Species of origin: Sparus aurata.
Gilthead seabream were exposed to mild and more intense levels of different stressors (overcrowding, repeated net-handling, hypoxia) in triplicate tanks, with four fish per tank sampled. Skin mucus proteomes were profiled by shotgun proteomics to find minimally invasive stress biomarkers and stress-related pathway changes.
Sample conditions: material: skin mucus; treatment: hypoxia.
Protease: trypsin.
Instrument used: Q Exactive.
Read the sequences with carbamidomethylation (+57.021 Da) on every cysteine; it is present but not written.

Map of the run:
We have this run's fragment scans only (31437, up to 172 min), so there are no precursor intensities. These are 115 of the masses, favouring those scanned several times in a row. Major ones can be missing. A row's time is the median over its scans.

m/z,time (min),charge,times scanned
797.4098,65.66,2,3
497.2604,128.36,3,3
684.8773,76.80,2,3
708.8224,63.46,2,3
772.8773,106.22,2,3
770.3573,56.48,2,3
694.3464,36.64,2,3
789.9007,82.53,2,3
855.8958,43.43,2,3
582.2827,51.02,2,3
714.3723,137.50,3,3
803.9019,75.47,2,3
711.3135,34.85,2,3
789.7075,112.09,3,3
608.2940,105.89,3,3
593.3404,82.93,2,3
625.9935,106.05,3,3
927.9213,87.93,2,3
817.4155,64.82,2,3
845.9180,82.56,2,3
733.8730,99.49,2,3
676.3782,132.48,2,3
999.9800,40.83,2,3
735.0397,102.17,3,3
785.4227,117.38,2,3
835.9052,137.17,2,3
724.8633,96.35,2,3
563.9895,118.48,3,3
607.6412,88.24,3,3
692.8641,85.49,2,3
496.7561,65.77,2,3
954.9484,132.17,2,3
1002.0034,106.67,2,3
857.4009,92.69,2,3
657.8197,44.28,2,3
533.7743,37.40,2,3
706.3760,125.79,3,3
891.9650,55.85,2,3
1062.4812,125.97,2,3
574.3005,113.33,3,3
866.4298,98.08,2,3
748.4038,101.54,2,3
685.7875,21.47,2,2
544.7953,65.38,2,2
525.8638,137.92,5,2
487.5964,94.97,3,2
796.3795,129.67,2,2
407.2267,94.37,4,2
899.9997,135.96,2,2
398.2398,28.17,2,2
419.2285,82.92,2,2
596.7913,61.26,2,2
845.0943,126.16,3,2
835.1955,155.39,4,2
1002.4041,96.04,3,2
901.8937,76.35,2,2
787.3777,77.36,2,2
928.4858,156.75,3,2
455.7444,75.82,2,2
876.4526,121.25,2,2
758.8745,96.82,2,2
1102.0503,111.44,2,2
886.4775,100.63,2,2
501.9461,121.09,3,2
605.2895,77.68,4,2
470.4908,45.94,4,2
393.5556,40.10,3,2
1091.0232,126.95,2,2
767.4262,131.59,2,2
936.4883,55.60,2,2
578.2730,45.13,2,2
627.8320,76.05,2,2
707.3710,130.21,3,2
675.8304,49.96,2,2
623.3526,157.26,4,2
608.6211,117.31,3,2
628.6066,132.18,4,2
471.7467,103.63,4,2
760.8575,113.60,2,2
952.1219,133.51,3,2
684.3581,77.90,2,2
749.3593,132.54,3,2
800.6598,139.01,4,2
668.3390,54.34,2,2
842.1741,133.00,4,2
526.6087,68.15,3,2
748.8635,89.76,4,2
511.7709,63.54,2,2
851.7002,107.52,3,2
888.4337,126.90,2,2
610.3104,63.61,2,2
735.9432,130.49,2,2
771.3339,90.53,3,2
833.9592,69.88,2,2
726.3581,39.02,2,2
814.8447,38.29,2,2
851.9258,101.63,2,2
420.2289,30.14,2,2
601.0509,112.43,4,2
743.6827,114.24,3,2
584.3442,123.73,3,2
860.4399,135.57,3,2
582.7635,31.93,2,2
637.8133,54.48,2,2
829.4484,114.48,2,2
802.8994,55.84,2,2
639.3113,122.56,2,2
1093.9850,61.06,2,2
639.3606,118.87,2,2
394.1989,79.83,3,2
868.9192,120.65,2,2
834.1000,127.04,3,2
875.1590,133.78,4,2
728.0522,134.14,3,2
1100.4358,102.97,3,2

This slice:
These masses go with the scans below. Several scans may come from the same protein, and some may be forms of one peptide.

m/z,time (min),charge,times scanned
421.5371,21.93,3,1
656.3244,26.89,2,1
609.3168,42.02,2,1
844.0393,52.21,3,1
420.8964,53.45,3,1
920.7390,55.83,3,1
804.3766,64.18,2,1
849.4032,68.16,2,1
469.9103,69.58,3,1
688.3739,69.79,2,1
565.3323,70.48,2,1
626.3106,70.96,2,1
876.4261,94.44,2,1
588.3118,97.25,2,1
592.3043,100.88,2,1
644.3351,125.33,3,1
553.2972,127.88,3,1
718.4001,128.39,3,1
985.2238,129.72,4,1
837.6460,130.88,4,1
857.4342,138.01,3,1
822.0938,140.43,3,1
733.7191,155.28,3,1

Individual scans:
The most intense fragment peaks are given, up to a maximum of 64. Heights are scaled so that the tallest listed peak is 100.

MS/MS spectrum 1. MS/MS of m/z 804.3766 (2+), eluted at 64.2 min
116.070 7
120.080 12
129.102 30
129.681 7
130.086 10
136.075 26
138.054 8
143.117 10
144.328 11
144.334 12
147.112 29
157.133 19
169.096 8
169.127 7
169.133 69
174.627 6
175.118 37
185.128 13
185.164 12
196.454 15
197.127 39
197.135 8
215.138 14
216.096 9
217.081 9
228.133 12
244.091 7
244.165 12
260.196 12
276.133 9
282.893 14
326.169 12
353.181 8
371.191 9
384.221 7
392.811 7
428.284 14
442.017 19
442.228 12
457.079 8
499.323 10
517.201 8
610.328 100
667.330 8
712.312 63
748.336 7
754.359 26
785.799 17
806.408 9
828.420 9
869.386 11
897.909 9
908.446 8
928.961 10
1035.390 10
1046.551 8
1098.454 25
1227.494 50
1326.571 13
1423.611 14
Fragment annotation: [(147.11, "y1 +K"), (260.20, "y2 +L"), (667.33, "y5 +YDE"), (754.36, "y6 +S"), (869.39, "y7 +D"), (1098.45, "y9 +ND"), (1227.49, "y10 +E"), (1326.57, "y11 +V"), (1423.61, "y12 +P"), (712.31, "y12 2+"), (185.13, "b2 +IA"), (129.10, "y1-H2O"), (130.09, "y1-NH3"), (157.13, "a2"), (326.17, "int. PVE"), (136.08, "imm(Y)")]
Candidate peptides:
1) IAPVENDDSYDELK | very high, 99%
Protein: Proteasome activator subunit 4 (PSME4, A0A671Y2J5)

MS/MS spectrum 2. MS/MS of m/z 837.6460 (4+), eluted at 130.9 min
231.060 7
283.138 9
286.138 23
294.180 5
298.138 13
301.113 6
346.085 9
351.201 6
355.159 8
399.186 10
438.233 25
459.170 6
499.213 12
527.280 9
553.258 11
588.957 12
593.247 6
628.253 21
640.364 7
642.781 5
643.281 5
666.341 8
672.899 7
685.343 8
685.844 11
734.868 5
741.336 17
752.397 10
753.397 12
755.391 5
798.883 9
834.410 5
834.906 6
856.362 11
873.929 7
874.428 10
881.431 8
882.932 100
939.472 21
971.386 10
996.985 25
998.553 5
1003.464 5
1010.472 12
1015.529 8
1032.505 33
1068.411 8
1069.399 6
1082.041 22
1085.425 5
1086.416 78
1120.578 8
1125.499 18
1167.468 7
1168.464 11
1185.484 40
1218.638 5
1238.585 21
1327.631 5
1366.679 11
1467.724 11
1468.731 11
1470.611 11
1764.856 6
Fragment annotation: [(294.18, "y2 +FK"), (351.20, "y3 +G"), (438.23, "y4 +S"), (553.26, "y5 +D"), (666.34, "y6 +I"), (881.43, "y8 +SQ"), (1010.47, "y9 +E"), (1125.50, "y10 +D"), (1238.59, "y11 +L"), (1366.68, "y12 +K"), (1467.72, "y13 +T"), (798.88, "y14 2+ +E"), (834.41, "y15 2+ +A"), (1764.86, "y16 +P"), (882.93, "y16 2+"), (588.96, "y16 3+"), (939.47, "y17 2+ +L"), (996.99, "y18 2+ +D"), (1032.51, "y19 2+ +A"), (1082.04, "y20 2+ +V"), (283.14, "b3 +PAN"), (499.21, "b5 +SE"), (628.25, "b6 +E"), (741.34, "b7 +L"), (856.36, "b8 +D"), (971.39, "b9 +D"), (1086.42, "b10 +D"), (1185.48, "b11 +V"), (1470.61, "b14 +VAD"), (873.93, "y16-H2O 2+"), (1068.41, "b10-H2O"), (1069.40, "b10-NH3"), (1167.47, "b11-H2O"), (1168.46, "b11-NH3"), (231.06, "int. DD"), (286.14, "int. VAD"), (298.14, "int. PAE"), (346.09, "int. DDD"), (399.19, "int. PAET"), (459.17, "int. LDDD"), (527.28, "int. PAETK"), (640.36, "int. PAETKL"), (834.91, "y15 2+ isotope"), (874.43, "y16-H2O 2+ isotope"), (1468.73, "y13 isotope")]
Candidate peptides:
1) PANSEELDDDVVADLPAETKLDESQIDSGFK | very high, 99%
Protein: Calpain-1 catalytic subunit (CAPN1, A0A671V5F1)

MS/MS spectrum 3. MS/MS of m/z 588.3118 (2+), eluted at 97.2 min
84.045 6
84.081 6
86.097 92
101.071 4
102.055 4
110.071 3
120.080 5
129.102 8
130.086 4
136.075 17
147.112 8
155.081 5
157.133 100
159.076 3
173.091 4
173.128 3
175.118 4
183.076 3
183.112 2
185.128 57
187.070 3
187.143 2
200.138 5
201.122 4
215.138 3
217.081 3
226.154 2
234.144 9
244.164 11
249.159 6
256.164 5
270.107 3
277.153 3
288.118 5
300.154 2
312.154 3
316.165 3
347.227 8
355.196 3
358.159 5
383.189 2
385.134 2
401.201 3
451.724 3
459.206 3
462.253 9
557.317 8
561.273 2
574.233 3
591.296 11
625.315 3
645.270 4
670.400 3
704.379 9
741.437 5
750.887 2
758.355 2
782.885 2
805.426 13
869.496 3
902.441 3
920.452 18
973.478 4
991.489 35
Fragment annotation: [(147.11, "y1 +K"), (234.14, "y2 +S"), (347.23, "y3 +L"), (462.25, "y4 +D"), (591.30, "y5 +E"), (704.38, "y6 +L"), (805.43, "y7 +T"), (920.45, "y8 +D"), (991.49, "y9 +A"), (185.13, "b2 +AL"), (256.16, "b3 +A"), (129.10, "y1-H2O"), (130.09, "y1-NH3"), (902.44, "y8-H2O"), (451.72, "y8-H2O 2+"), (973.48, "y9-H2O"), (157.13, "a2"), (159.08, "int. AD-CO"), (173.13, "int. LS-CO"), (183.11, "int. LS-H2O"), (187.07, "int. AD"), (187.14, "int. TL-CO"), (201.12, "int. LS"), (215.14, "int. TL"), (217.08, "int. DT"), (270.11, "int. ADT-H2O"), (288.12, "int. ADT"), (300.15, "int. LAD"), (358.16, "int. LED"), (401.20, "int. LADT"), (459.21, "int. DTLE"), (84.05, "imm(E-H2O)"), (84.08, "imm(K-NH3)"), (86.10, "imm(L/I)"), (102.06, "imm(E)")]
Candidate peptides:
1) ALADTLEDLSK | very high, 99%
Protein: Pyrin domain-containing protein (A0A671VE10)

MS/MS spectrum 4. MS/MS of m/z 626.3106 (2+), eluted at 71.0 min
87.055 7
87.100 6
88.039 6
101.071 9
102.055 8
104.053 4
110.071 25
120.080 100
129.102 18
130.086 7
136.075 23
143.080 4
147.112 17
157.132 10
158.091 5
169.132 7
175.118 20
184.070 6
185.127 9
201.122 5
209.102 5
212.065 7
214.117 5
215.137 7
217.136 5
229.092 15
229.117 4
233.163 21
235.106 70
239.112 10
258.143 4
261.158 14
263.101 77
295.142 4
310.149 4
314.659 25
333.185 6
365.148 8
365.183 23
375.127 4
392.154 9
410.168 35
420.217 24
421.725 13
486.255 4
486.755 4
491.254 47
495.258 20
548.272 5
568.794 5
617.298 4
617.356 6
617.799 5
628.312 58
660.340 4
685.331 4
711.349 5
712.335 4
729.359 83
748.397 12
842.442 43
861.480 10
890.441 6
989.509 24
Fragment annotation: [(175.12, "y1 +R"), (333.19, "y3 +SA"), (420.22, "y4 +S"), (491.25, "y5 +A"), (628.31, "y6 +H"), (314.66, "y6 2+"), (729.36, "y7 +T"), (365.18, "y7 2+"), (842.44, "y8 +L"), (421.73, "y8 2+"), (989.51, "y9 +F"), (495.26, "y9 2+"), (568.79, "y10 2+ +F"), (263.10, "b2 +DF"), (410.17, "b3 +F"), (158.09, "y1-NH3"), (711.35, "y7-H2O"), (712.34, "y7-NH3"), (486.26, "y9-H2O 2+"), (392.15, "b3-H2O"), (88.04, "a1"), (235.11, "a2"), (617.30, "precursor-H2O 2+"), (617.80, "precursor-NH3 2+"), (209.10, "int. HA"), (215.14, "int. LT"), (233.16, "int. FL-CO"), (239.11, "int. TH"), (261.16, "int. FL"), (295.14, "int. FF"), (310.15, "int. THA"), (110.07, "imm(H)"), (120.08, "imm(F)"), (486.76, "y9-H2O 2+ isotope")]
Candidate peptides:
1) DFFLTHASSAR | very high, 99%
Protein: Calpain-1 catalytic subunit (CAPN1, A0A671V5F1)

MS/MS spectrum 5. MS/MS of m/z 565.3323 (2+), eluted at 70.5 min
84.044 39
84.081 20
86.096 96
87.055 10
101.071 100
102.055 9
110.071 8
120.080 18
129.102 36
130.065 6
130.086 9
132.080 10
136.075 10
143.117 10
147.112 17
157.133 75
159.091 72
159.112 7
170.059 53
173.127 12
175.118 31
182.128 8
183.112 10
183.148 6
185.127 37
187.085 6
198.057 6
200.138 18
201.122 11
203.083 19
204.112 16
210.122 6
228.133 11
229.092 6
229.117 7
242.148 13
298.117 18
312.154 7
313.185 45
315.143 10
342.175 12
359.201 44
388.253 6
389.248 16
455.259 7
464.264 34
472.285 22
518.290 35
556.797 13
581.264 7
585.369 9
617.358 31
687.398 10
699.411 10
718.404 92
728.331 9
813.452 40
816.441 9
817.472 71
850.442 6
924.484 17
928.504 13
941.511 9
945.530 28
Fragment annotation: [(175.12, "y1 +R"), (389.25, "y3 +TL"), (518.29, "y4 +E"), (617.36, "y5 +V"), (718.40, "y6 +T"), (817.47, "y7 +V"), (945.53, "y8 +Q"), (185.13, "b2 +AL"), (313.19, "b3 +Q"), (928.50, "y8-NH3"), (464.26, "y8-H2O 2+"), (157.13, "a2"), (173.13, "int. VT-CO"), (183.11, "int. VT-H2O"), (200.14, "int. QV-CO"), (201.12, "int. VT"), (228.13, "int. QV"), (229.12, "int. VE"), (242.15, "int. LQ"), (84.04, "imm(E-H2O)"), (86.10, "imm(L/I)"), (101.07, "imm(Q)"), (102.06, "imm(E)")]
Candidate peptides:
1) ALQVTVETLR | very high, 99%
Protein: Pyrin domain-containing protein (A0A671VE10)
Further peaks fit a co-eluting peptide: WQNNLLPSR, charge 2, m/z 564.30; its peaks: b2 315.14, y3 359.20, y4 472.29, y5 585.37, y6 699.41, y7 813.45, y8 941.51

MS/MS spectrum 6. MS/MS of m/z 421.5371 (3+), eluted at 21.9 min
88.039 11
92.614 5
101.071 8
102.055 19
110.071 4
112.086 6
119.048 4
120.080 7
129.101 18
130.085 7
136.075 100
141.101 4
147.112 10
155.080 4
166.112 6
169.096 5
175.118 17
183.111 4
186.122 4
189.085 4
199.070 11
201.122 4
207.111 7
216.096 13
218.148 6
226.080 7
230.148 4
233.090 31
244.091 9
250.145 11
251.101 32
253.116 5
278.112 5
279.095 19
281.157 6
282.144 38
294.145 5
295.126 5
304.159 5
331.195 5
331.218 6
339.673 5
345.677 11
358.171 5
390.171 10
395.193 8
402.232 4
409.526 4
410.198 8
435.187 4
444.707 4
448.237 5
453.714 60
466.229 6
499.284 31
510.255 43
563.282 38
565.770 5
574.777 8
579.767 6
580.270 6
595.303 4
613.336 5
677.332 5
Fragment annotation: [(175.12, "y1 +R"), (331.22, "y2 +R"), (166.11, "y2 2+"), (281.16, "y4 2+ +TE"), (345.68, "y5 2+ +E"), (410.20, "y6 2+ +E"), (453.71, "y7 2+ +S"), (510.26, "y8 2+ +L"), (574.78, "y9 2+ +E"), (244.09, "b2 +NE"), (444.71, "y7-H2O 2+"), (565.77, "y9-H2O 2+"), (226.08, "b2-H2O"), (216.10, "a2"), (102.06, "imm(E)"), (112.09, "imm(R-NH3)")]
Candidate peptides:
1) NELSEETERR | very high, 99%
Protein: Envoplakin-like (LOC115575925, A0A671U1Y1)

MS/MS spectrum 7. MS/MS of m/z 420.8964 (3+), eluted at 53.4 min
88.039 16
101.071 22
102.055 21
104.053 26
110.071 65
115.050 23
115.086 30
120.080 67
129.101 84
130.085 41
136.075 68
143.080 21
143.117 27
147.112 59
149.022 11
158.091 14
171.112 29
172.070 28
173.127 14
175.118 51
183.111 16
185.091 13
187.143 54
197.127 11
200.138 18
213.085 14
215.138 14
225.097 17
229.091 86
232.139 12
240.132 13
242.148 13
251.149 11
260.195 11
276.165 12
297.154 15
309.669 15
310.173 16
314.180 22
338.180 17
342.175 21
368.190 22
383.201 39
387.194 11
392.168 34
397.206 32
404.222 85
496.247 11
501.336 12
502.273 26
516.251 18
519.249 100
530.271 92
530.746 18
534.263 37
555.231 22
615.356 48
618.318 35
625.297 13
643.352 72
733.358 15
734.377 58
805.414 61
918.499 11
Fragment annotation: [(175.12, "y1 +R"), (276.17, "y2 +T"), (404.22, "y4 +GA"), (519.25, "y5 +D"), (618.32, "y6 +V"), (383.20, "b3 +RPE"), (530.27, "b4 +F"), (643.35, "b5 +I"), (158.09, "y1-NH3"), (387.19, "y4-NH3"), (502.27, "a4"), (615.36, "a5"), (88.04, "imm(D)"), (102.06, "imm(E)"), (120.08, "imm(F)")]
Candidate peptides:
1) RPEFIVDGATR | very high, 99%
Protein: Calpain-1 catalytic subunit (CAPN1, A0A671V5F1)

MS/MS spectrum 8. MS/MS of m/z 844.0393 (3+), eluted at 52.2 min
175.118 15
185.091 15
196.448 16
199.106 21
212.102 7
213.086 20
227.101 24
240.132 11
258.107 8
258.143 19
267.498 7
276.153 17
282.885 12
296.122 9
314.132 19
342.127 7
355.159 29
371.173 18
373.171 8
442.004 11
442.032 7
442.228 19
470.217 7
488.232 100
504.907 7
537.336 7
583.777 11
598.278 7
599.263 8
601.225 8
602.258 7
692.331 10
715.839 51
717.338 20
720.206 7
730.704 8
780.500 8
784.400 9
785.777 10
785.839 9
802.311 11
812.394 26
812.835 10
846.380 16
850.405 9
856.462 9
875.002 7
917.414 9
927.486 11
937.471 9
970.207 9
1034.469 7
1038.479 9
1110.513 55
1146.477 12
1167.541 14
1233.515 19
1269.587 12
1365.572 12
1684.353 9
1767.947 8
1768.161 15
Fragment annotation: [(276.15, "y2 +EK"), (488.23, "y4 +PD"), (717.34, "y6 +TQ"), (846.38, "y7 +E"), (917.41, "y8 +A"), (1146.48, "y10 +ND"), (1233.52, "y11 +S"), (213.09, "b2 +DP"), (314.13, "b3 +T"), (442.23, "b4 +K"), (812.39, "b7 +PIC"), (1038.48, "b9 +PE"), (583.78, "b10 2+ +Q"), (258.14, "y2-H2O"), (373.17, "y3-H2O"), (470.22, "y4-H2O"), (598.28, "y5-H2O"), (599.26, "y5-NH3"), (296.12, "b3-H2O"), (185.09, "a2"), (784.40, "a7"), (199.11, "int. PT"), (227.10, "int. PE"), (258.11, "int. EQ"), (342.13, "int. PDE"), (355.16, "int. PEQ"), (371.17, "int. PIC"), (537.34, "int. PTKPI")]
Candidate peptides:
1) DPTKPICPEQMSNDAETQPDEK | very high, 99%
Protein: Uncharacterized protein (A0A671U2A2)

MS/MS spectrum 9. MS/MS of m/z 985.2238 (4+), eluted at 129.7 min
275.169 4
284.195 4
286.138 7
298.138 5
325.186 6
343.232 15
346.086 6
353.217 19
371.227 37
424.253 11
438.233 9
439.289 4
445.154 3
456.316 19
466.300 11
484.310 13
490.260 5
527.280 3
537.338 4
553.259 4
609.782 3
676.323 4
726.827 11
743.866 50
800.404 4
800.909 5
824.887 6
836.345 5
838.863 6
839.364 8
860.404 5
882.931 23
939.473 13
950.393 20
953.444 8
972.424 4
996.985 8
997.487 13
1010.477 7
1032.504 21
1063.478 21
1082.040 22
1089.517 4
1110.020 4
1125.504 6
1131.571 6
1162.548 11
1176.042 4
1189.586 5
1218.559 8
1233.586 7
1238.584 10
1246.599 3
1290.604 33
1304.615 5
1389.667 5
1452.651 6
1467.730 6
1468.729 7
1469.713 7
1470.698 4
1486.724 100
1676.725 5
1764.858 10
Against scan 2, this peptide measures about 590.31 Da heavier. Recurring here: that scan's y11, y13, y16, y16 2+, y17 2+, y18 2+, y19 2+ and y20 2+. Shifted by that mass: scan 2's b5 to 1089.52 (b10 here), b6 to 1218.56 (b11 here), b10 to 1676.73 (b15 here).
Fragment annotation: [(438.23, "y4"), (553.26, "y5 +D"), (1010.48, "y9"), (1125.50, "y10 +D"), (1238.58, "y11 +L"), (1467.73, "y13 +TK"), (1764.86, "y16 +PAE"), (882.93, "y16 2+"), (939.47, "y17 2+ +L"), (996.99, "y18 2+ +D"), (1032.50, "y19 2+ +A"), (1082.04, "y20 2+ +V"), (1131.57, "y21 2+ +V"), (1246.60, "y23 2+ +DD"), (1089.52, "b10"), (1218.56, "b11 +E"), (609.78, "b11 2+"), (1676.73, "b15"), (838.86, "b15 2+"), (1162.55, "b22-H2O 2+"), (286.14, "int. VAD"), (298.14, "int. PAE"), (343.23, "int. TKL"), (346.09, "int. DDD"), (445.15, "int. DDDV"), (527.28, "int. PAETK"), (839.36, "b15 2+ isotope"), (997.49, "y18 2+ isotope"), (1468.73, "y13 isotope")]
Candidate peptides:
1) VFSEKPANSEELDDDVVADLPAETKLDESQIDSGFK | high, 90%
Protein: Calpain-1 catalytic subunit (CAPN1, A0A671V5F1)
Further peaks fit a co-eluting peptide: ISLGLPVGAVINCADNTGAK, charge 2, m/z 985.52; its peaks: y3 275.17, b4 371.23, b5 484.31, y5 490.26, y7 676.32, y9 950.39, y10 1063.48, y12 1233.59, y13 1290.60, y14 1389.67, y15 1486.72

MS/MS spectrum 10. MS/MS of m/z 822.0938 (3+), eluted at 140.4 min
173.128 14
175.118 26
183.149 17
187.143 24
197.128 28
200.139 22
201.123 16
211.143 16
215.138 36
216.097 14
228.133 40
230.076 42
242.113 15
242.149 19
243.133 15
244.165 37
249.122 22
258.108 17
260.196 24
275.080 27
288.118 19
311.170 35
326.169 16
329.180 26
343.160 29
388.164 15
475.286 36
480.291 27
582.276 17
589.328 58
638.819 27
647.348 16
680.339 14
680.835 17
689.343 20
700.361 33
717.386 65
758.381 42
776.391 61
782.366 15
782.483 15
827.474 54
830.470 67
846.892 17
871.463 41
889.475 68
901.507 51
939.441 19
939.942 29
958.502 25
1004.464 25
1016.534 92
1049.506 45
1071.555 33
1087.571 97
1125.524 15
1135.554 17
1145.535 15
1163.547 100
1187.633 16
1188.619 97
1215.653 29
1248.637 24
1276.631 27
Fragment annotation: [(260.20, "y2 +LK"), (475.29, "y4 +SQ"), (589.33, "y5 +N"), (717.39, "y6 +Q"), (830.47, "y7 +L"), (901.51, "y8 +A"), (1016.53, "y9 +D"), (1087.57, "y10 +A"), (1188.62, "y11 +T"), (647.35, "b5"), (776.39, "b6 +E"), (889.48, "b7 +L"), (1049.51, "b8 +C"), (1163.55, "b9 +N"), (582.28, "b9 2+"), (1276.63, "b10 +L"), (638.82, "b10 2+"), (689.34, "b11 2+ +T"), (700.36, "y6-NH3"), (758.38, "b6-H2O"), (871.46, "b7-H2O"), (1145.54, "b9-H2O"), (680.34, "b11-H2O 2+"), (680.84, "b11-NH3 2+"), (249.12, "a2"), (1135.55, "a9"), (1248.64, "a10"), (187.14, "int. LT-CO"), (197.13, "int. LT-H2O"), (200.14, "int. NL-CO"), (215.14, "int. LT"), (216.10, "int. SQ"), (228.13, "int. NL"), (242.15, "int. LQ"), (243.13, "int. LE"), (258.11, "int. ADA"), (275.08, "int. CN"), (288.12, "int. TAD"), (311.17, "int. NLT-H2O"), (329.18, "int. NLT"), (388.16, "int. LCN")]
Candidate peptides:
1) EFTRLELCNLTADALQNSQLK | high, 90%
Protein: Calpain-1 catalytic subunit (CAPN1, A0A671V5F1)

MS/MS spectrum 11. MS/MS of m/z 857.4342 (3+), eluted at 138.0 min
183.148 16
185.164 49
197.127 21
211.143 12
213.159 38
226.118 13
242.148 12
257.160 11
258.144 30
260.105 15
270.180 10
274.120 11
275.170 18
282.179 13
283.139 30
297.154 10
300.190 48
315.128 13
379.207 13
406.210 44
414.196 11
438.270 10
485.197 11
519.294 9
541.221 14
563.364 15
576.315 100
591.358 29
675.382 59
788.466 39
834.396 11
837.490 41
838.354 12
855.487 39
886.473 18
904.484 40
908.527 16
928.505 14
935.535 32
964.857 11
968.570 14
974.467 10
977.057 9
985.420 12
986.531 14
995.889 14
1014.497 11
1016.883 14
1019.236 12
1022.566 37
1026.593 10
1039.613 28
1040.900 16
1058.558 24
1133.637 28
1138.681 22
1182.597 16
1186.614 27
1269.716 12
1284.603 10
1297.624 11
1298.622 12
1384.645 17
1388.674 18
Fragment annotation: [(275.17, "y2 +QK"), (406.21, "y3 +M"), (519.29, "y4 +L"), (576.32, "y5 +G"), (675.38, "y6 +V"), (788.47, "y7 +L"), (935.54, "y8 +F"), (1022.57, "y9 +S"), (1182.60, "y10 +C"), (1297.62, "y11 +D"), (1384.65, "y12 +S"), (213.16, "b2 +LV"), (591.36, "b5 +LQH"), (904.48, "b8 +PDT"), (1058.56, "b10 +PG"), (1186.61, "b11 +Q"), (1388.67, "b13 +SD"), (257.16, "y2-H2O"), (258.14, "y2-NH3"), (886.47, "b8-H2O"), (185.16, "a2"), (563.36, "a5"), (242.15, "int. LQ"), (260.11, "int. MQ"), (270.18, "int. LVG"), (283.14, "int. PGQ"), (379.21, "int. LQH"), (485.20, "int. PGQSD"), (1298.62, "y11 isotope")]
Candidate peptides:
1) LVLQHPDTPGQSDCSFLVGLMQK | high, 90%
Protein: Calpain-1 catalytic subunit (CAPN1, A0A671V5F1)

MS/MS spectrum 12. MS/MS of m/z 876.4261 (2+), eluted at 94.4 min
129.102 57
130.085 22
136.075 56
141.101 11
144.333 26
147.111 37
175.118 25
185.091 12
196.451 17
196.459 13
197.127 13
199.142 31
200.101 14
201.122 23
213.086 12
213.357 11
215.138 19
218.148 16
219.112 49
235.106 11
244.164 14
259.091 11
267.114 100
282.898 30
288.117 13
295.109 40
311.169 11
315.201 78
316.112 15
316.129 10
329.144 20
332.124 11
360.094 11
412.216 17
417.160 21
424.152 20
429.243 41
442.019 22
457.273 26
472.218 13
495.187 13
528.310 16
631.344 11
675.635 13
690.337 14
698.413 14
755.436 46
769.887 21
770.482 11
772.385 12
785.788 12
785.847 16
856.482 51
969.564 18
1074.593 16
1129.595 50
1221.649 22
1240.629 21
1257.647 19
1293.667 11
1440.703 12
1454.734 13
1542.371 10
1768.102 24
Fragment annotation: [(147.11, "y1 +K"), (218.15, "y2 +A"), (315.20, "y3 +P"), (429.24, "y4 +N"), (528.31, "y5 +V"), (698.41, "y7 +GL"), (755.44, "y8 +G"), (856.48, "y9 +T"), (969.56, "y10 +L"), (1129.60, "y11 +C"), (1257.65, "y12 +Q"), (295.11, "b2 +YM"), (424.15, "b3 +E"), (495.19, "b4 +A"), (129.10, "y1-H2O"), (130.09, "y1-NH3"), (201.12, "y2-NH3"), (412.22, "y4-NH3"), (1240.63, "y12-NH3"), (1440.70, "y14-NH3"), (267.11, "a2"), (197.13, "int. LT-H2O"), (200.10, "int. AQ"), (215.14, "int. LT"), (311.17, "int. VNP"), (329.14, "int. EAQ"), (332.12, "int. MEA"), (136.08, "imm(Y)")]
Candidate peptides:
1) YMEAQCLTGGLVNPAK | very high, 99%
Protein: Envoplakin-like (LOC115575925, A0A671U1Y1)

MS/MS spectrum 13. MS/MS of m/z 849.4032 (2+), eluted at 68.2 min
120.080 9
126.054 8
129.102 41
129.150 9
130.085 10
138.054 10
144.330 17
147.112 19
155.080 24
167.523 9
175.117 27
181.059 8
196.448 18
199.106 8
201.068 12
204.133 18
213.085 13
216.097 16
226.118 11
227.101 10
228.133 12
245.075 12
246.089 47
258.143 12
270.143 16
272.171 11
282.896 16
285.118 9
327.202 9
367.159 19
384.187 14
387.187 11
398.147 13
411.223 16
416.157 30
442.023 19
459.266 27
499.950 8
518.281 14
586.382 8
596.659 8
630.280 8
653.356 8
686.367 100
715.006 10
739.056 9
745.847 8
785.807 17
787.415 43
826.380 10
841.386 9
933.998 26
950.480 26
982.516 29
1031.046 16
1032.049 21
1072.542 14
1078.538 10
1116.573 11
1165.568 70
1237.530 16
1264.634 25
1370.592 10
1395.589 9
Fragment annotation: [(147.11, "y1 +K"), (518.28, "y4 +LEE"), (686.37, "y6 +PA"), (787.42, "y7 +T"), (950.48, "y8 +Y"), (1078.54, "y9 +Q"), (1165.57, "y10 +S"), (1264.63, "y11 +V"), (129.10, "y1-H2O"), (130.09, "y1-NH3"), (258.14, "y2-H2O"), (387.19, "y3-H2O"), (416.16, "b4-H2O"), (270.14, "int. TPA"), (411.22, "int. PALE")]
Candidate peptides:
1) M(+15.99)NATVSQYTPALEEK | very high, 99%
Protein: Nuclear pore complex protein Nup214 (nup214, A0A671VCC1)

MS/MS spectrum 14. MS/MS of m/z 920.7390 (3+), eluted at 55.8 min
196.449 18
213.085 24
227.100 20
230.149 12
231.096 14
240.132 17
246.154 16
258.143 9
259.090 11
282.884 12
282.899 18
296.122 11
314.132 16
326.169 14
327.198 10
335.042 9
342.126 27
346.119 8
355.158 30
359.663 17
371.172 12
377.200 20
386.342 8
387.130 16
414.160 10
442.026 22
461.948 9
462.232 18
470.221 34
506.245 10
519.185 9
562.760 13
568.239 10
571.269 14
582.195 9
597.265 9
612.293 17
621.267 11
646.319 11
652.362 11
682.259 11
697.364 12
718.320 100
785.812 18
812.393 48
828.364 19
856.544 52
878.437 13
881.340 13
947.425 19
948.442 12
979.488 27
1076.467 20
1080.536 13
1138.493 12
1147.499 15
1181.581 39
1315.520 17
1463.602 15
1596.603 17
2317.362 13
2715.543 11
Against scan 8, this peptide measures about 230.10 Da heavier. Shared peaks include that scan's b2, b3 and b7. Moved by the same mass: that scan's y2 to 506.25 (y4 here), y4 to 718.32 (y6 here), y6 to 947.43 (y8 here), y7 to 1076.47 (y9 here), y8 to 1147.50 (y10 here).
Fragment annotation: [(377.20, "y3 +KTE"), (506.25, "y4 +E"), (621.27, "y5 +D"), (718.32, "y6 +P"), (359.66, "y6 2+"), (947.43, "y8 +TQ"), (1076.47, "y9 +E"), (1147.50, "y10 +A"), (1463.60, "y13 +SND"), (213.09, "b2 +DP"), (314.13, "b3 +T"), (652.36, "b6 +KPI"), (812.39, "b7 +C"), (231.10, "y2-H2O"), (828.36, "y7-H2O"), (296.12, "b3-H2O"), (327.20, "int. PTK"), (342.13, "int. PDE"), (355.16, "int. PEQ"), (371.17, "int. PIC"), (387.13, "int. CPE"), (470.22, "int. PDEK"), (571.27, "int. PDEKT"), (597.27, "int. PICPE"), (697.36, "int. PTKPIC")]
Candidate peptides:
1) DPTKPICPEQMSNDAETQPDEKTE | very high, 99%
Protein: Uncharacterized protein (A0A671U2A2)

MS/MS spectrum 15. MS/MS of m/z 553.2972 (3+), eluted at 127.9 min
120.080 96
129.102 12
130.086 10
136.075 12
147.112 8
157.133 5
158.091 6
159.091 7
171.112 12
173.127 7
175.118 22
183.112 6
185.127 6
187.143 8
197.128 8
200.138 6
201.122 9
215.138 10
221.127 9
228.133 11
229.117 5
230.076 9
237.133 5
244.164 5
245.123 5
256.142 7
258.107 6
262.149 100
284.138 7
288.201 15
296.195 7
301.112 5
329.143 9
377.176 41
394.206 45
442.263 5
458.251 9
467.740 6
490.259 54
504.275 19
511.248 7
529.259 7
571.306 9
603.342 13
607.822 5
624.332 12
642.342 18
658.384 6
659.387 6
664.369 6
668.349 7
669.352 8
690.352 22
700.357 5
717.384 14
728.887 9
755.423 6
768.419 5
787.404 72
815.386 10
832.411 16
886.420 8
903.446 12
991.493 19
Fragment annotation: [(175.12, "y1 +R"), (262.15, "y2 +S"), (377.18, "y3 +D"), (490.26, "y4 +I"), (603.34, "y5 +L"), (717.38, "y6 +N"), (832.41, "y7 +D"), (903.45, "y8 +A"), (215.14, "b2 +IT"), (442.26, "b4 +VQ"), (571.31, "b5 +E"), (642.34, "b6 +A"), (755.42, "b7 +L"), (158.09, "y1-NH3"), (245.12, "y2-NH3"), (700.36, "y6-NH3"), (815.39, "y7-NH3"), (886.42, "y8-NH3"), (197.13, "b2-H2O"), (296.20, "b3-H2O"), (624.33, "b6-H2O"), (187.14, "a2"), (157.13, "int. AL-CO"), (173.13, "int. TV-CO"), (183.11, "int. TV-H2O"), (185.13, "int. AL"), (200.14, "int. VQ-CO"), (201.12, "int. TV"), (228.13, "int. VQ"), (229.12, "int. ID"), (230.08, "int. DN"), (258.11, "int. QE"), (301.11, "int. ADN"), (329.14, "int. QEA")]
Candidate peptides:
1) ITVQEALADNLIDSR | very high, 99%
Protein: Envoplakin-like (LOC115575925, A0A671U1Y1)

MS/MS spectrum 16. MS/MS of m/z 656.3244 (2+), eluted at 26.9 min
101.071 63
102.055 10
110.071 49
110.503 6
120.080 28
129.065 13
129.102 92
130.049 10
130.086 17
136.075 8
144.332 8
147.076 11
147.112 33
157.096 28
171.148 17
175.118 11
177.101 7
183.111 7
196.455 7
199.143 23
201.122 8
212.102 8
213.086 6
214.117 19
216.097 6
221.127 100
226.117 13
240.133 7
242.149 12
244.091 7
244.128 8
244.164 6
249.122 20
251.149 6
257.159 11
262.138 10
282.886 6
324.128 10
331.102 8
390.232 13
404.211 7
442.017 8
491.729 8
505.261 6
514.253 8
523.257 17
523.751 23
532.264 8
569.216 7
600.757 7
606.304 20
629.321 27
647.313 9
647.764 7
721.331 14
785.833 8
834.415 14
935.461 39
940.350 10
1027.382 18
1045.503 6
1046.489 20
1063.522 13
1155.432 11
Fragment annotation: [(147.11, "y1 +K"), (262.14, "y2 +D"), (390.23, "y3 +K"), (505.26, "y4 +D"), (606.30, "y5 +T"), (721.33, "y6 +D"), (834.42, "y7 +L"), (935.46, "y8 +T"), (1063.52, "y9 +Q"), (532.26, "y9 2+"), (249.12, "b2 +TF"), (129.10, "y1-H2O"), (130.09, "y1-NH3"), (244.13, "y2-H2O"), (1045.50, "y9-H2O"), (1046.49, "y9-NH3"), (523.26, "y9-H2O 2+"), (523.75, "y9-NH3 2+"), (221.13, "a2"), (647.31, "precursor-H2O 2+"), (101.07, "imm(Q)"), (120.08, "imm(F)")]
Candidate peptides:
1) TFQTLDTDKDK | very high, 99%
Protein: Calpain-1 catalytic subunit (CAPN1, A0A671V5F1)

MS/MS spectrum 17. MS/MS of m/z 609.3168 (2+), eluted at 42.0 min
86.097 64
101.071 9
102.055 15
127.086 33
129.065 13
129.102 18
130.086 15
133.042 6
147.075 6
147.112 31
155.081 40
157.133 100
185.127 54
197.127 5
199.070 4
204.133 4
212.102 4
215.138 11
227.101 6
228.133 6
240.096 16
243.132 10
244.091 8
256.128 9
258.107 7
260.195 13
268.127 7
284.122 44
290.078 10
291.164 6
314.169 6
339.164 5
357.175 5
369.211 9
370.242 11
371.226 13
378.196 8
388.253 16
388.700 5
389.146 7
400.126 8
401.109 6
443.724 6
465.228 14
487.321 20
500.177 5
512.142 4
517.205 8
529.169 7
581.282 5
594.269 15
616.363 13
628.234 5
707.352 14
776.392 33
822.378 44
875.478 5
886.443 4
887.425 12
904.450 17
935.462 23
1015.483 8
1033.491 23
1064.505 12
Fragment annotation: [(147.11, "y1 +K"), (260.20, "y2 +I"), (388.25, "y3 +Q"), (487.32, "y4 +V"), (616.36, "y5 +E"), (776.39, "y6 +C"), (388.70, "y6 2+"), (904.45, "y7 +Q"), (1033.49, "y8 +E"), (185.13, "b2 +AL"), (314.17, "b3 +E"), (129.10, "y1-H2O"), (130.09, "y1-NH3"), (370.24, "y3-H2O"), (371.23, "y3-NH3"), (886.44, "y7-H2O"), (887.43, "y7-NH3"), (443.72, "y7-H2O 2+"), (1015.48, "y8-H2O"), (157.13, "a2"), (215.14, "int. LE-CO"), (228.13, "int. VQ"), (240.10, "int. EQ-H2O"), (243.13, "int. LE"), (258.11, "int. EQ"), (290.08, "int. CE"), (339.16, "int. EVQ-H2O"), (357.18, "int. EVQ"), (389.15, "int. CEV"), (517.21, "int. QCEV"), (86.10, "imm(L/I)"), (101.07, "imm(Q)"), (102.06, "imm(E)"), (133.04, "imm(C(cam))")]
Candidate peptides:
1) ALEQCEVQIK | high, 90%
Protein: Envoplakin-like (LOC115575925, A0A671U1Y1)

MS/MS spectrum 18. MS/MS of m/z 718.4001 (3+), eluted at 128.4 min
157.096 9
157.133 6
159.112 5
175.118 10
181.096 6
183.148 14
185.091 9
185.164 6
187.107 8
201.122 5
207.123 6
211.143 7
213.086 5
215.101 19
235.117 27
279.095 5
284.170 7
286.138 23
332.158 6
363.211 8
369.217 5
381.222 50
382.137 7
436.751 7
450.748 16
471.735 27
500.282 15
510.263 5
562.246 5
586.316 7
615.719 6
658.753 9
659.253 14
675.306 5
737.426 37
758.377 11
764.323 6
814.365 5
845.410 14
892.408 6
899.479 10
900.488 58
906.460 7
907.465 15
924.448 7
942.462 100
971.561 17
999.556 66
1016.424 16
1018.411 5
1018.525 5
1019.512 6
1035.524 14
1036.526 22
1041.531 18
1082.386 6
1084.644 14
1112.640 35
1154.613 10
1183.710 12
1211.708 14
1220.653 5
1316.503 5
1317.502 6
Fragment annotation: [(284.17, "y2 +HK"), (381.22, "y3 +P"), (510.26, "y4 +E"), (758.38, "y6 +TF"), (845.41, "y7 +S"), (942.46, "y8 +P"), (471.74, "y8 2+"), (1041.53, "y9 +V"), (1154.61, "y10 +I"), (737.43, "b7"), (369.22, "b7 2+"), (900.49, "b8 +Y"), (450.75, "b8 2+"), (999.56, "b9 +V"), (500.28, "b9 2+"), (1112.64, "b10 +I"), (1211.71, "b11 +V"), (363.21, "y3-H2O"), (924.45, "y8-H2O"), (971.56, "a9"), (1084.64, "a10"), (1183.71, "a11"), (157.10, "int. PS-CO"), (183.15, "int. LP-CO"), (185.09, "int. PS"), (207.12, "int. PH-CO"), (211.14, "int. LP"), (235.12, "int. PH"), (286.14, "int. PST"), (562.25, "int. PSTFE")]
Candidate peptides:
1) LRLPAGEYVIVPSTFEPHK | very high, 99%
Protein: Calpain-1 catalytic subunit (CAPN1, A0A671V5F1)

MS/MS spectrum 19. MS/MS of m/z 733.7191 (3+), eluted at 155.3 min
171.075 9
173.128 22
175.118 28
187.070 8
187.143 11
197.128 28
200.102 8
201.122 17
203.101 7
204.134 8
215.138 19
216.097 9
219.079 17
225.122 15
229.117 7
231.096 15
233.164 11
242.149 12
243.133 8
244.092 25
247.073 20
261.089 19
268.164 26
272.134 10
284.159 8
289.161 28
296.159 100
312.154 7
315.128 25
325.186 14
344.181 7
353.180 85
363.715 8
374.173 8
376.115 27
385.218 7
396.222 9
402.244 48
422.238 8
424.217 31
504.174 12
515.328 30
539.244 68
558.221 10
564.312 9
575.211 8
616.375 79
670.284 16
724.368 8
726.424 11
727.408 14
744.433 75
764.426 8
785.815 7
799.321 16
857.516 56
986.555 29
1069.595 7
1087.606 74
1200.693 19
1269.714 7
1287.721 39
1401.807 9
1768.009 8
Fragment annotation: [(175.12, "y1 +R"), (289.16, "y2 +N"), (402.24, "y3 +L"), (515.33, "y4 +I"), (616.38, "y5 +T"), (744.43, "y6 +Q"), (857.52, "y7 +L"), (986.56, "y8 +E"), (1087.61, "y9 +T"), (1200.69, "y10 +I"), (1287.72, "y11 +S"), (225.12, "b2 +(-17.03)-QL"), (296.16, "b3 +A"), (353.18, "b4 +G"), (424.22, "b5 +A"), (539.24, "b6 +D"), (670.28, "b7 +M"), (799.32, "b8 +E"), (272.13, "y2-NH3"), (385.22, "y3-NH3"), (726.42, "y6-H2O"), (727.41, "y6-NH3"), (363.72, "y6-H2O 2+"), (1069.60, "y9-H2O"), (1269.71, "y11-H2O"), (197.13, "a2"), (268.16, "a3"), (325.19, "a4"), (396.22, "a5"), (173.13, "int. IS-CO"), (187.07, "int. AD"), (187.14, "int. IT-CO"), (200.10, "int. AGA"), (201.12, "int. IS"), (203.10, "int. TE-CO"), (215.14, "int. IT"), (219.08, "int. DM-CO"), (231.10, "int. TE"), (242.15, "int. LQ"), (243.13, "int. EI"), (244.09, "int. GAD"), (247.07, "int. DM"), (261.09, "int. ME"), (315.13, "int. AGAD"), (344.18, "int. ITE"), (374.17, "int. MEI"), (376.12, "int. DME")]
Candidate peptides:
1) (-17.03)-QLAGADMEISITELQTILNR | very high, 99%
Protein: Calpain-1 catalytic subunit (CAPN1, A0A671V5F1)

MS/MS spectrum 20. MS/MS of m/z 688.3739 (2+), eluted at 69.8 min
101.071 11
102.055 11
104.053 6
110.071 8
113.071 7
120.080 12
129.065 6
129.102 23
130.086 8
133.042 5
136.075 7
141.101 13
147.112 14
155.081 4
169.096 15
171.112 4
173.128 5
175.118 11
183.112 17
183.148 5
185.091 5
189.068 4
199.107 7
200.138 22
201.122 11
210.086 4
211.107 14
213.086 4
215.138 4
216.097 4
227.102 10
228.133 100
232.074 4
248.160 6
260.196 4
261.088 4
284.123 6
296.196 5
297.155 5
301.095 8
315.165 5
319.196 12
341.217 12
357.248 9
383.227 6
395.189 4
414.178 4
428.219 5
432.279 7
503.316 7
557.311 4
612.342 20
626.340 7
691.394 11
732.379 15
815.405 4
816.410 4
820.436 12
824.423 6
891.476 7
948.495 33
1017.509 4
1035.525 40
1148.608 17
Fragment annotation: [(147.11, "y1 +K"), (248.16, "y2 +T"), (319.20, "y3 +A"), (432.28, "y4 +L"), (503.32, "y5 +A"), (691.39, "y7 +ST"), (820.44, "y8 +E"), (891.48, "y9 +A"), (948.50, "y10 +G"), (1035.53, "y11 +S"), (1148.61, "y12 +L"), (228.13, "b2 +IN"), (341.22, "b3 +L"), (129.10, "y1-H2O"), (130.09, "y1-NH3"), (1017.51, "y11-H2O"), (211.11, "b2-NH3"), (200.14, "a2"), (101.07, "int. GA-CO"), (129.07, "int. GA"), (173.13, "int. LS-CO"), (183.11, "int. LS-H2O"), (201.12, "int. LS"), (216.10, "int. SGA"), (297.16, "int. NLS-H2O"), (315.17, "int. NLS"), (102.06, "imm(E)")]
Candidate peptides:
1) INLSGAESTALATK | very high, 99%
Protein: Nuclear pore complex protein Nup214 (nup214, A0A671VCC1)

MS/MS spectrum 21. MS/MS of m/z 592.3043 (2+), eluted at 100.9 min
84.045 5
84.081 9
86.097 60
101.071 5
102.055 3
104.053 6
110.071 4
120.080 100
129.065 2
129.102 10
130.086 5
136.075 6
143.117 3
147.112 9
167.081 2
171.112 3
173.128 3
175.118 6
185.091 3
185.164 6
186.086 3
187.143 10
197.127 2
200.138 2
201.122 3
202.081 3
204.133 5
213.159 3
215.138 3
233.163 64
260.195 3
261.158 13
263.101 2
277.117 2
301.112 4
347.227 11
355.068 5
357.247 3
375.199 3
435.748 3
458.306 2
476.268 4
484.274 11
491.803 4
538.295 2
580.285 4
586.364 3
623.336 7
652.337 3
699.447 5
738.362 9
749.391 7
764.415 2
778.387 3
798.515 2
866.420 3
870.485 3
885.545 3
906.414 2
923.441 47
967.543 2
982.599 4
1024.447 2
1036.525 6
Fragment annotation: [(147.11, "y1 +K"), (260.20, "y2 +L"), (347.23, "y3 +S"), (476.27, "y4 +E"), (623.34, "y5 +F"), (738.36, "y6 +D"), (866.42, "y7 +Q"), (923.44, "y8 +G"), (1036.53, "y9 +L"), (261.16, "b2 +FL"), (129.10, "y1-H2O"), (130.09, "y1-NH3"), (906.41, "y8-NH3"), (233.16, "a2"), (143.12, "int. LG-CO"), (171.11, "int. LG"), (173.13, "int. SL-CO"), (186.09, "int. GQ"), (201.12, "int. SL"), (263.10, "int. DF"), (277.12, "int. FE"), (301.11, "int. GQD"), (84.05, "imm(E-H2O)"), (84.08, "imm(K-NH3)"), (86.10, "imm(L/I)"), (101.07, "imm(Q)"), (102.06, "imm(E)"), (120.08, "imm(F)")]
Candidate peptides:
1) FLGQDFESLK | very high, 99%
Protein: Calpain-1 catalytic subunit (CAPN1, A0A671V5F1)
Further peaks fit a co-eluting peptide: SNPSVLQGLLR, charge 2, m/z 592.34; its peaks: y1 175.12, b2 202.08, y4 458.31, y5 586.36, y6 699.45, y7 798.52, y8 885.55, y9 982.60

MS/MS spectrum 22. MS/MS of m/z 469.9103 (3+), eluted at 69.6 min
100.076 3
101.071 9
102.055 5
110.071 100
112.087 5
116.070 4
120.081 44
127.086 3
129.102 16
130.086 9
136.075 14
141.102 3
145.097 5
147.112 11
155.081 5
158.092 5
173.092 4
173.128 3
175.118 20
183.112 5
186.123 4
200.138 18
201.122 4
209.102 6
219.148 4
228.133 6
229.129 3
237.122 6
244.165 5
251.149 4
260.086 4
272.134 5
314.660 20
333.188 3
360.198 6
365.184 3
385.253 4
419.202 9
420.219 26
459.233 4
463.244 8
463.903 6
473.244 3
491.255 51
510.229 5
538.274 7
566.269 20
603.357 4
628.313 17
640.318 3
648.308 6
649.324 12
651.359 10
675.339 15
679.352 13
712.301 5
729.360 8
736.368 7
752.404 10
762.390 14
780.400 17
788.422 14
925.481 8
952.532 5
Against scan 4, this peptide measures about 156.10 Da heavier. The peaks in common include that scan's y1, y3, y4, y5, y6, y6 2+, y7 and y7 2+. Shifted by that mass: scan 4's b2 to 419.20 (b3 here), b3 to 566.27 (b4 here).
Fragment annotation: [(175.12, "y1 +R"), (333.19, "y3 +SA"), (420.22, "y4 +S"), (491.26, "y5 +A"), (628.31, "y6 +H"), (314.66, "y6 2+"), (729.36, "y7 +T"), (365.18, "y7 2+"), (272.13, "b2 +RD"), (419.20, "b3 +F"), (566.27, "b4 +F"), (679.35, "b5 +L"), (780.40, "b6 +T"), (459.23, "b7 2+ +H"), (158.09, "y1-NH3"), (229.13, "y2-NH3"), (473.24, "y5-H2O"), (762.39, "b6-H2O"), (538.27, "a4"), (651.36, "a5"), (752.40, "a6"), (463.90, "precursor-H2O 3+"), (209.10, "int. HA"), (110.07, "imm(H)"), (112.09, "imm(R-NH3)"), (120.08, "imm(F)")]
Candidate peptides:
1) RDFFLTHASSAR | very high, 99%
Protein: Calpain-1 catalytic subunit (CAPN1, A0A671V5F1)

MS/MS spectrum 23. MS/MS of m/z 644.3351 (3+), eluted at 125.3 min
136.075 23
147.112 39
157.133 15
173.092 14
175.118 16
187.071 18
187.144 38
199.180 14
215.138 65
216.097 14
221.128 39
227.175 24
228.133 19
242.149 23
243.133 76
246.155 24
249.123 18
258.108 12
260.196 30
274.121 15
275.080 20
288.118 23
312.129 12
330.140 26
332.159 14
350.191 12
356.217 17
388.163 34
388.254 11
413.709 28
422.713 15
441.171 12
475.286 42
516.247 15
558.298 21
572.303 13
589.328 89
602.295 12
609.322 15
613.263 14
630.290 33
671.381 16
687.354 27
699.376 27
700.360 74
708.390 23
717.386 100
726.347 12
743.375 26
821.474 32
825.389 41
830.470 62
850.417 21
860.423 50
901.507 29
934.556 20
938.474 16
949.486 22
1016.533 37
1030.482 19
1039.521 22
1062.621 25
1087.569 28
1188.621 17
Relative to scan 10, this peptide measures about 533.28 Da lighter. The peaks in common include scan 10's y4, y5, y6, y7, y8, y9, y10 and y11.
Fragment annotation: [(147.11, "y1 +K"), (260.20, "y2 +L"), (388.25, "y3 +Q"), (475.29, "y4 +S"), (589.33, "y5 +N"), (717.39, "y6 +Q"), (830.47, "y7 +L"), (901.51, "y8 +A"), (1016.53, "y9 +D"), (1087.57, "y10 +A"), (1188.62, "y11 +T"), (243.13, "b2 +LE"), (356.22, "b3 +L"), (516.25, "b4 +C"), (630.29, "b5 +N"), (743.38, "b6 +L"), (1030.48, "b9 +TAD"), (572.30, "y5-NH3"), (699.38, "y6-H2O"), (700.36, "y6-NH3"), (350.19, "y6-H2O 2+"), (613.26, "b5-NH3"), (726.35, "b6-NH3"), (215.14, "a2"), (602.30, "a5"), (173.09, "int. TA"), (187.07, "int. AD"), (216.10, "int. SQ"), (228.13, "int. NL"), (242.15, "int. LQ"), (258.11, "int. ADA"), (274.12, "int. LC"), (275.08, "int. CN"), (288.12, "int. TAD"), (312.13, "int. QNS-H2O"), (330.14, "int. QNS"), (388.16, "int. LCN")]
Candidate peptides:
1) LELCNLTADALQNSQLK | very high, 99%
Protein: Calpain-1 catalytic subunit (CAPN1, A0A671V5F1)

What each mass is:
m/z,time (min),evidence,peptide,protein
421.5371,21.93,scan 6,NELSEETERR,Envoplakin-like (A0A671U1Y1)
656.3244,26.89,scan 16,TFQTLDTDKDK,CAPN1
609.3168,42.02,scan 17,ALEQCEVQIK,Envoplakin-like (A0A671U1Y1)
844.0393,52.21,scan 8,DPTKPICPEQMSNDAETQPDEK,Uncharacterized protein (A0A671U2A2)
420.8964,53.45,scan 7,RPEFIVDGATR,CAPN1
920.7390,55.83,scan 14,DPTKPICPEQMSNDAETQPDEKTE,Uncharacterized protein (A0A671U2A2)
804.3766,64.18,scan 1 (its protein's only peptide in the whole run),IAPVENDDSYDELK,PSME4 (rests on one peptide)
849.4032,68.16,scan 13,M(+15.99)NATVSQYTPALEEK,nup214
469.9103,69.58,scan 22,RDFFLTHASSAR,CAPN1
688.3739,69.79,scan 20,INLSGAESTALATK,nup214
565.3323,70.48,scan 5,ALQVTVETLR,Pyrin domain-containing protein (A0A671VE10)
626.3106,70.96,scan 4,DFFLTHASSAR,CAPN1
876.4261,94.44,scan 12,YMEAQCLTGGLVNPAK,Envoplakin-like (A0A671U1Y1)
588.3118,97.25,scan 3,ALADTLEDLSK,Pyrin domain-containing protein (A0A671VE10)
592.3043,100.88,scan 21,FLGQDFESLK,CAPN1
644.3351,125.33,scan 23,LELCNLTADALQNSQLK,CAPN1
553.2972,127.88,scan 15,ITVQEALADNLIDSR,Envoplakin-like (A0A671U1Y1)
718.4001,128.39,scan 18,LRLPAGEYVIVPSTFEPHK,CAPN1
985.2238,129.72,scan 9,VFSEKPANSEELDDDVVADLPAETKLDESQIDSGFK,CAPN1
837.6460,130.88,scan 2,PANSEELDDDVVADLPAETKLDESQIDSGFK,CAPN1
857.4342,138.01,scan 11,LVLQHPDTPGQSDCSFLVGLMQK,CAPN1
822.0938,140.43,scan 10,EFTRLELCNLTADALQNSQLK,CAPN1
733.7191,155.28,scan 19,(-17.03)-QLAGADMEISITELQTILNR,CAPN1

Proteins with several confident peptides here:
- Scans 2, 4, 7, 9, 10, 11, 16, 18, 19, 21, 22 and 23: 12 peptides of Calpain-1 catalytic subunit (CAPN1, A0A671V5F1). These scans cover residues 33-42, 90-100, 340-360, 395-417, 453-464, 478-496, 504-539, 544-563 and 679-689 of its 705 residues.
- Scans 3 and 5: 2 peptides of Pyrin domain-containing protein (A0A671VE10). These scans cover residues 9-19 and 64-73 of its 95 residues.
- Scans 6, 12, 15 and 17: 4 peptides of Envoplakin-like (LOC115575925, A0A671U1Y1). These scans cover residues 513-522, 902-911, 1955-1970 and 1974-1988 of its 2057 residues.
- Scans 8 and 14: 2 peptides of Uncharacterized protein (A0A671U2A2). These scans cover residues 165-188 of its 188 residues.
- Scans 13 and 20: 2 peptides of Nuclear pore complex protein Nup214 (nup214, A0A671VCC1). These scans cover residues 208-222 and 935-948 of its 1706 residues.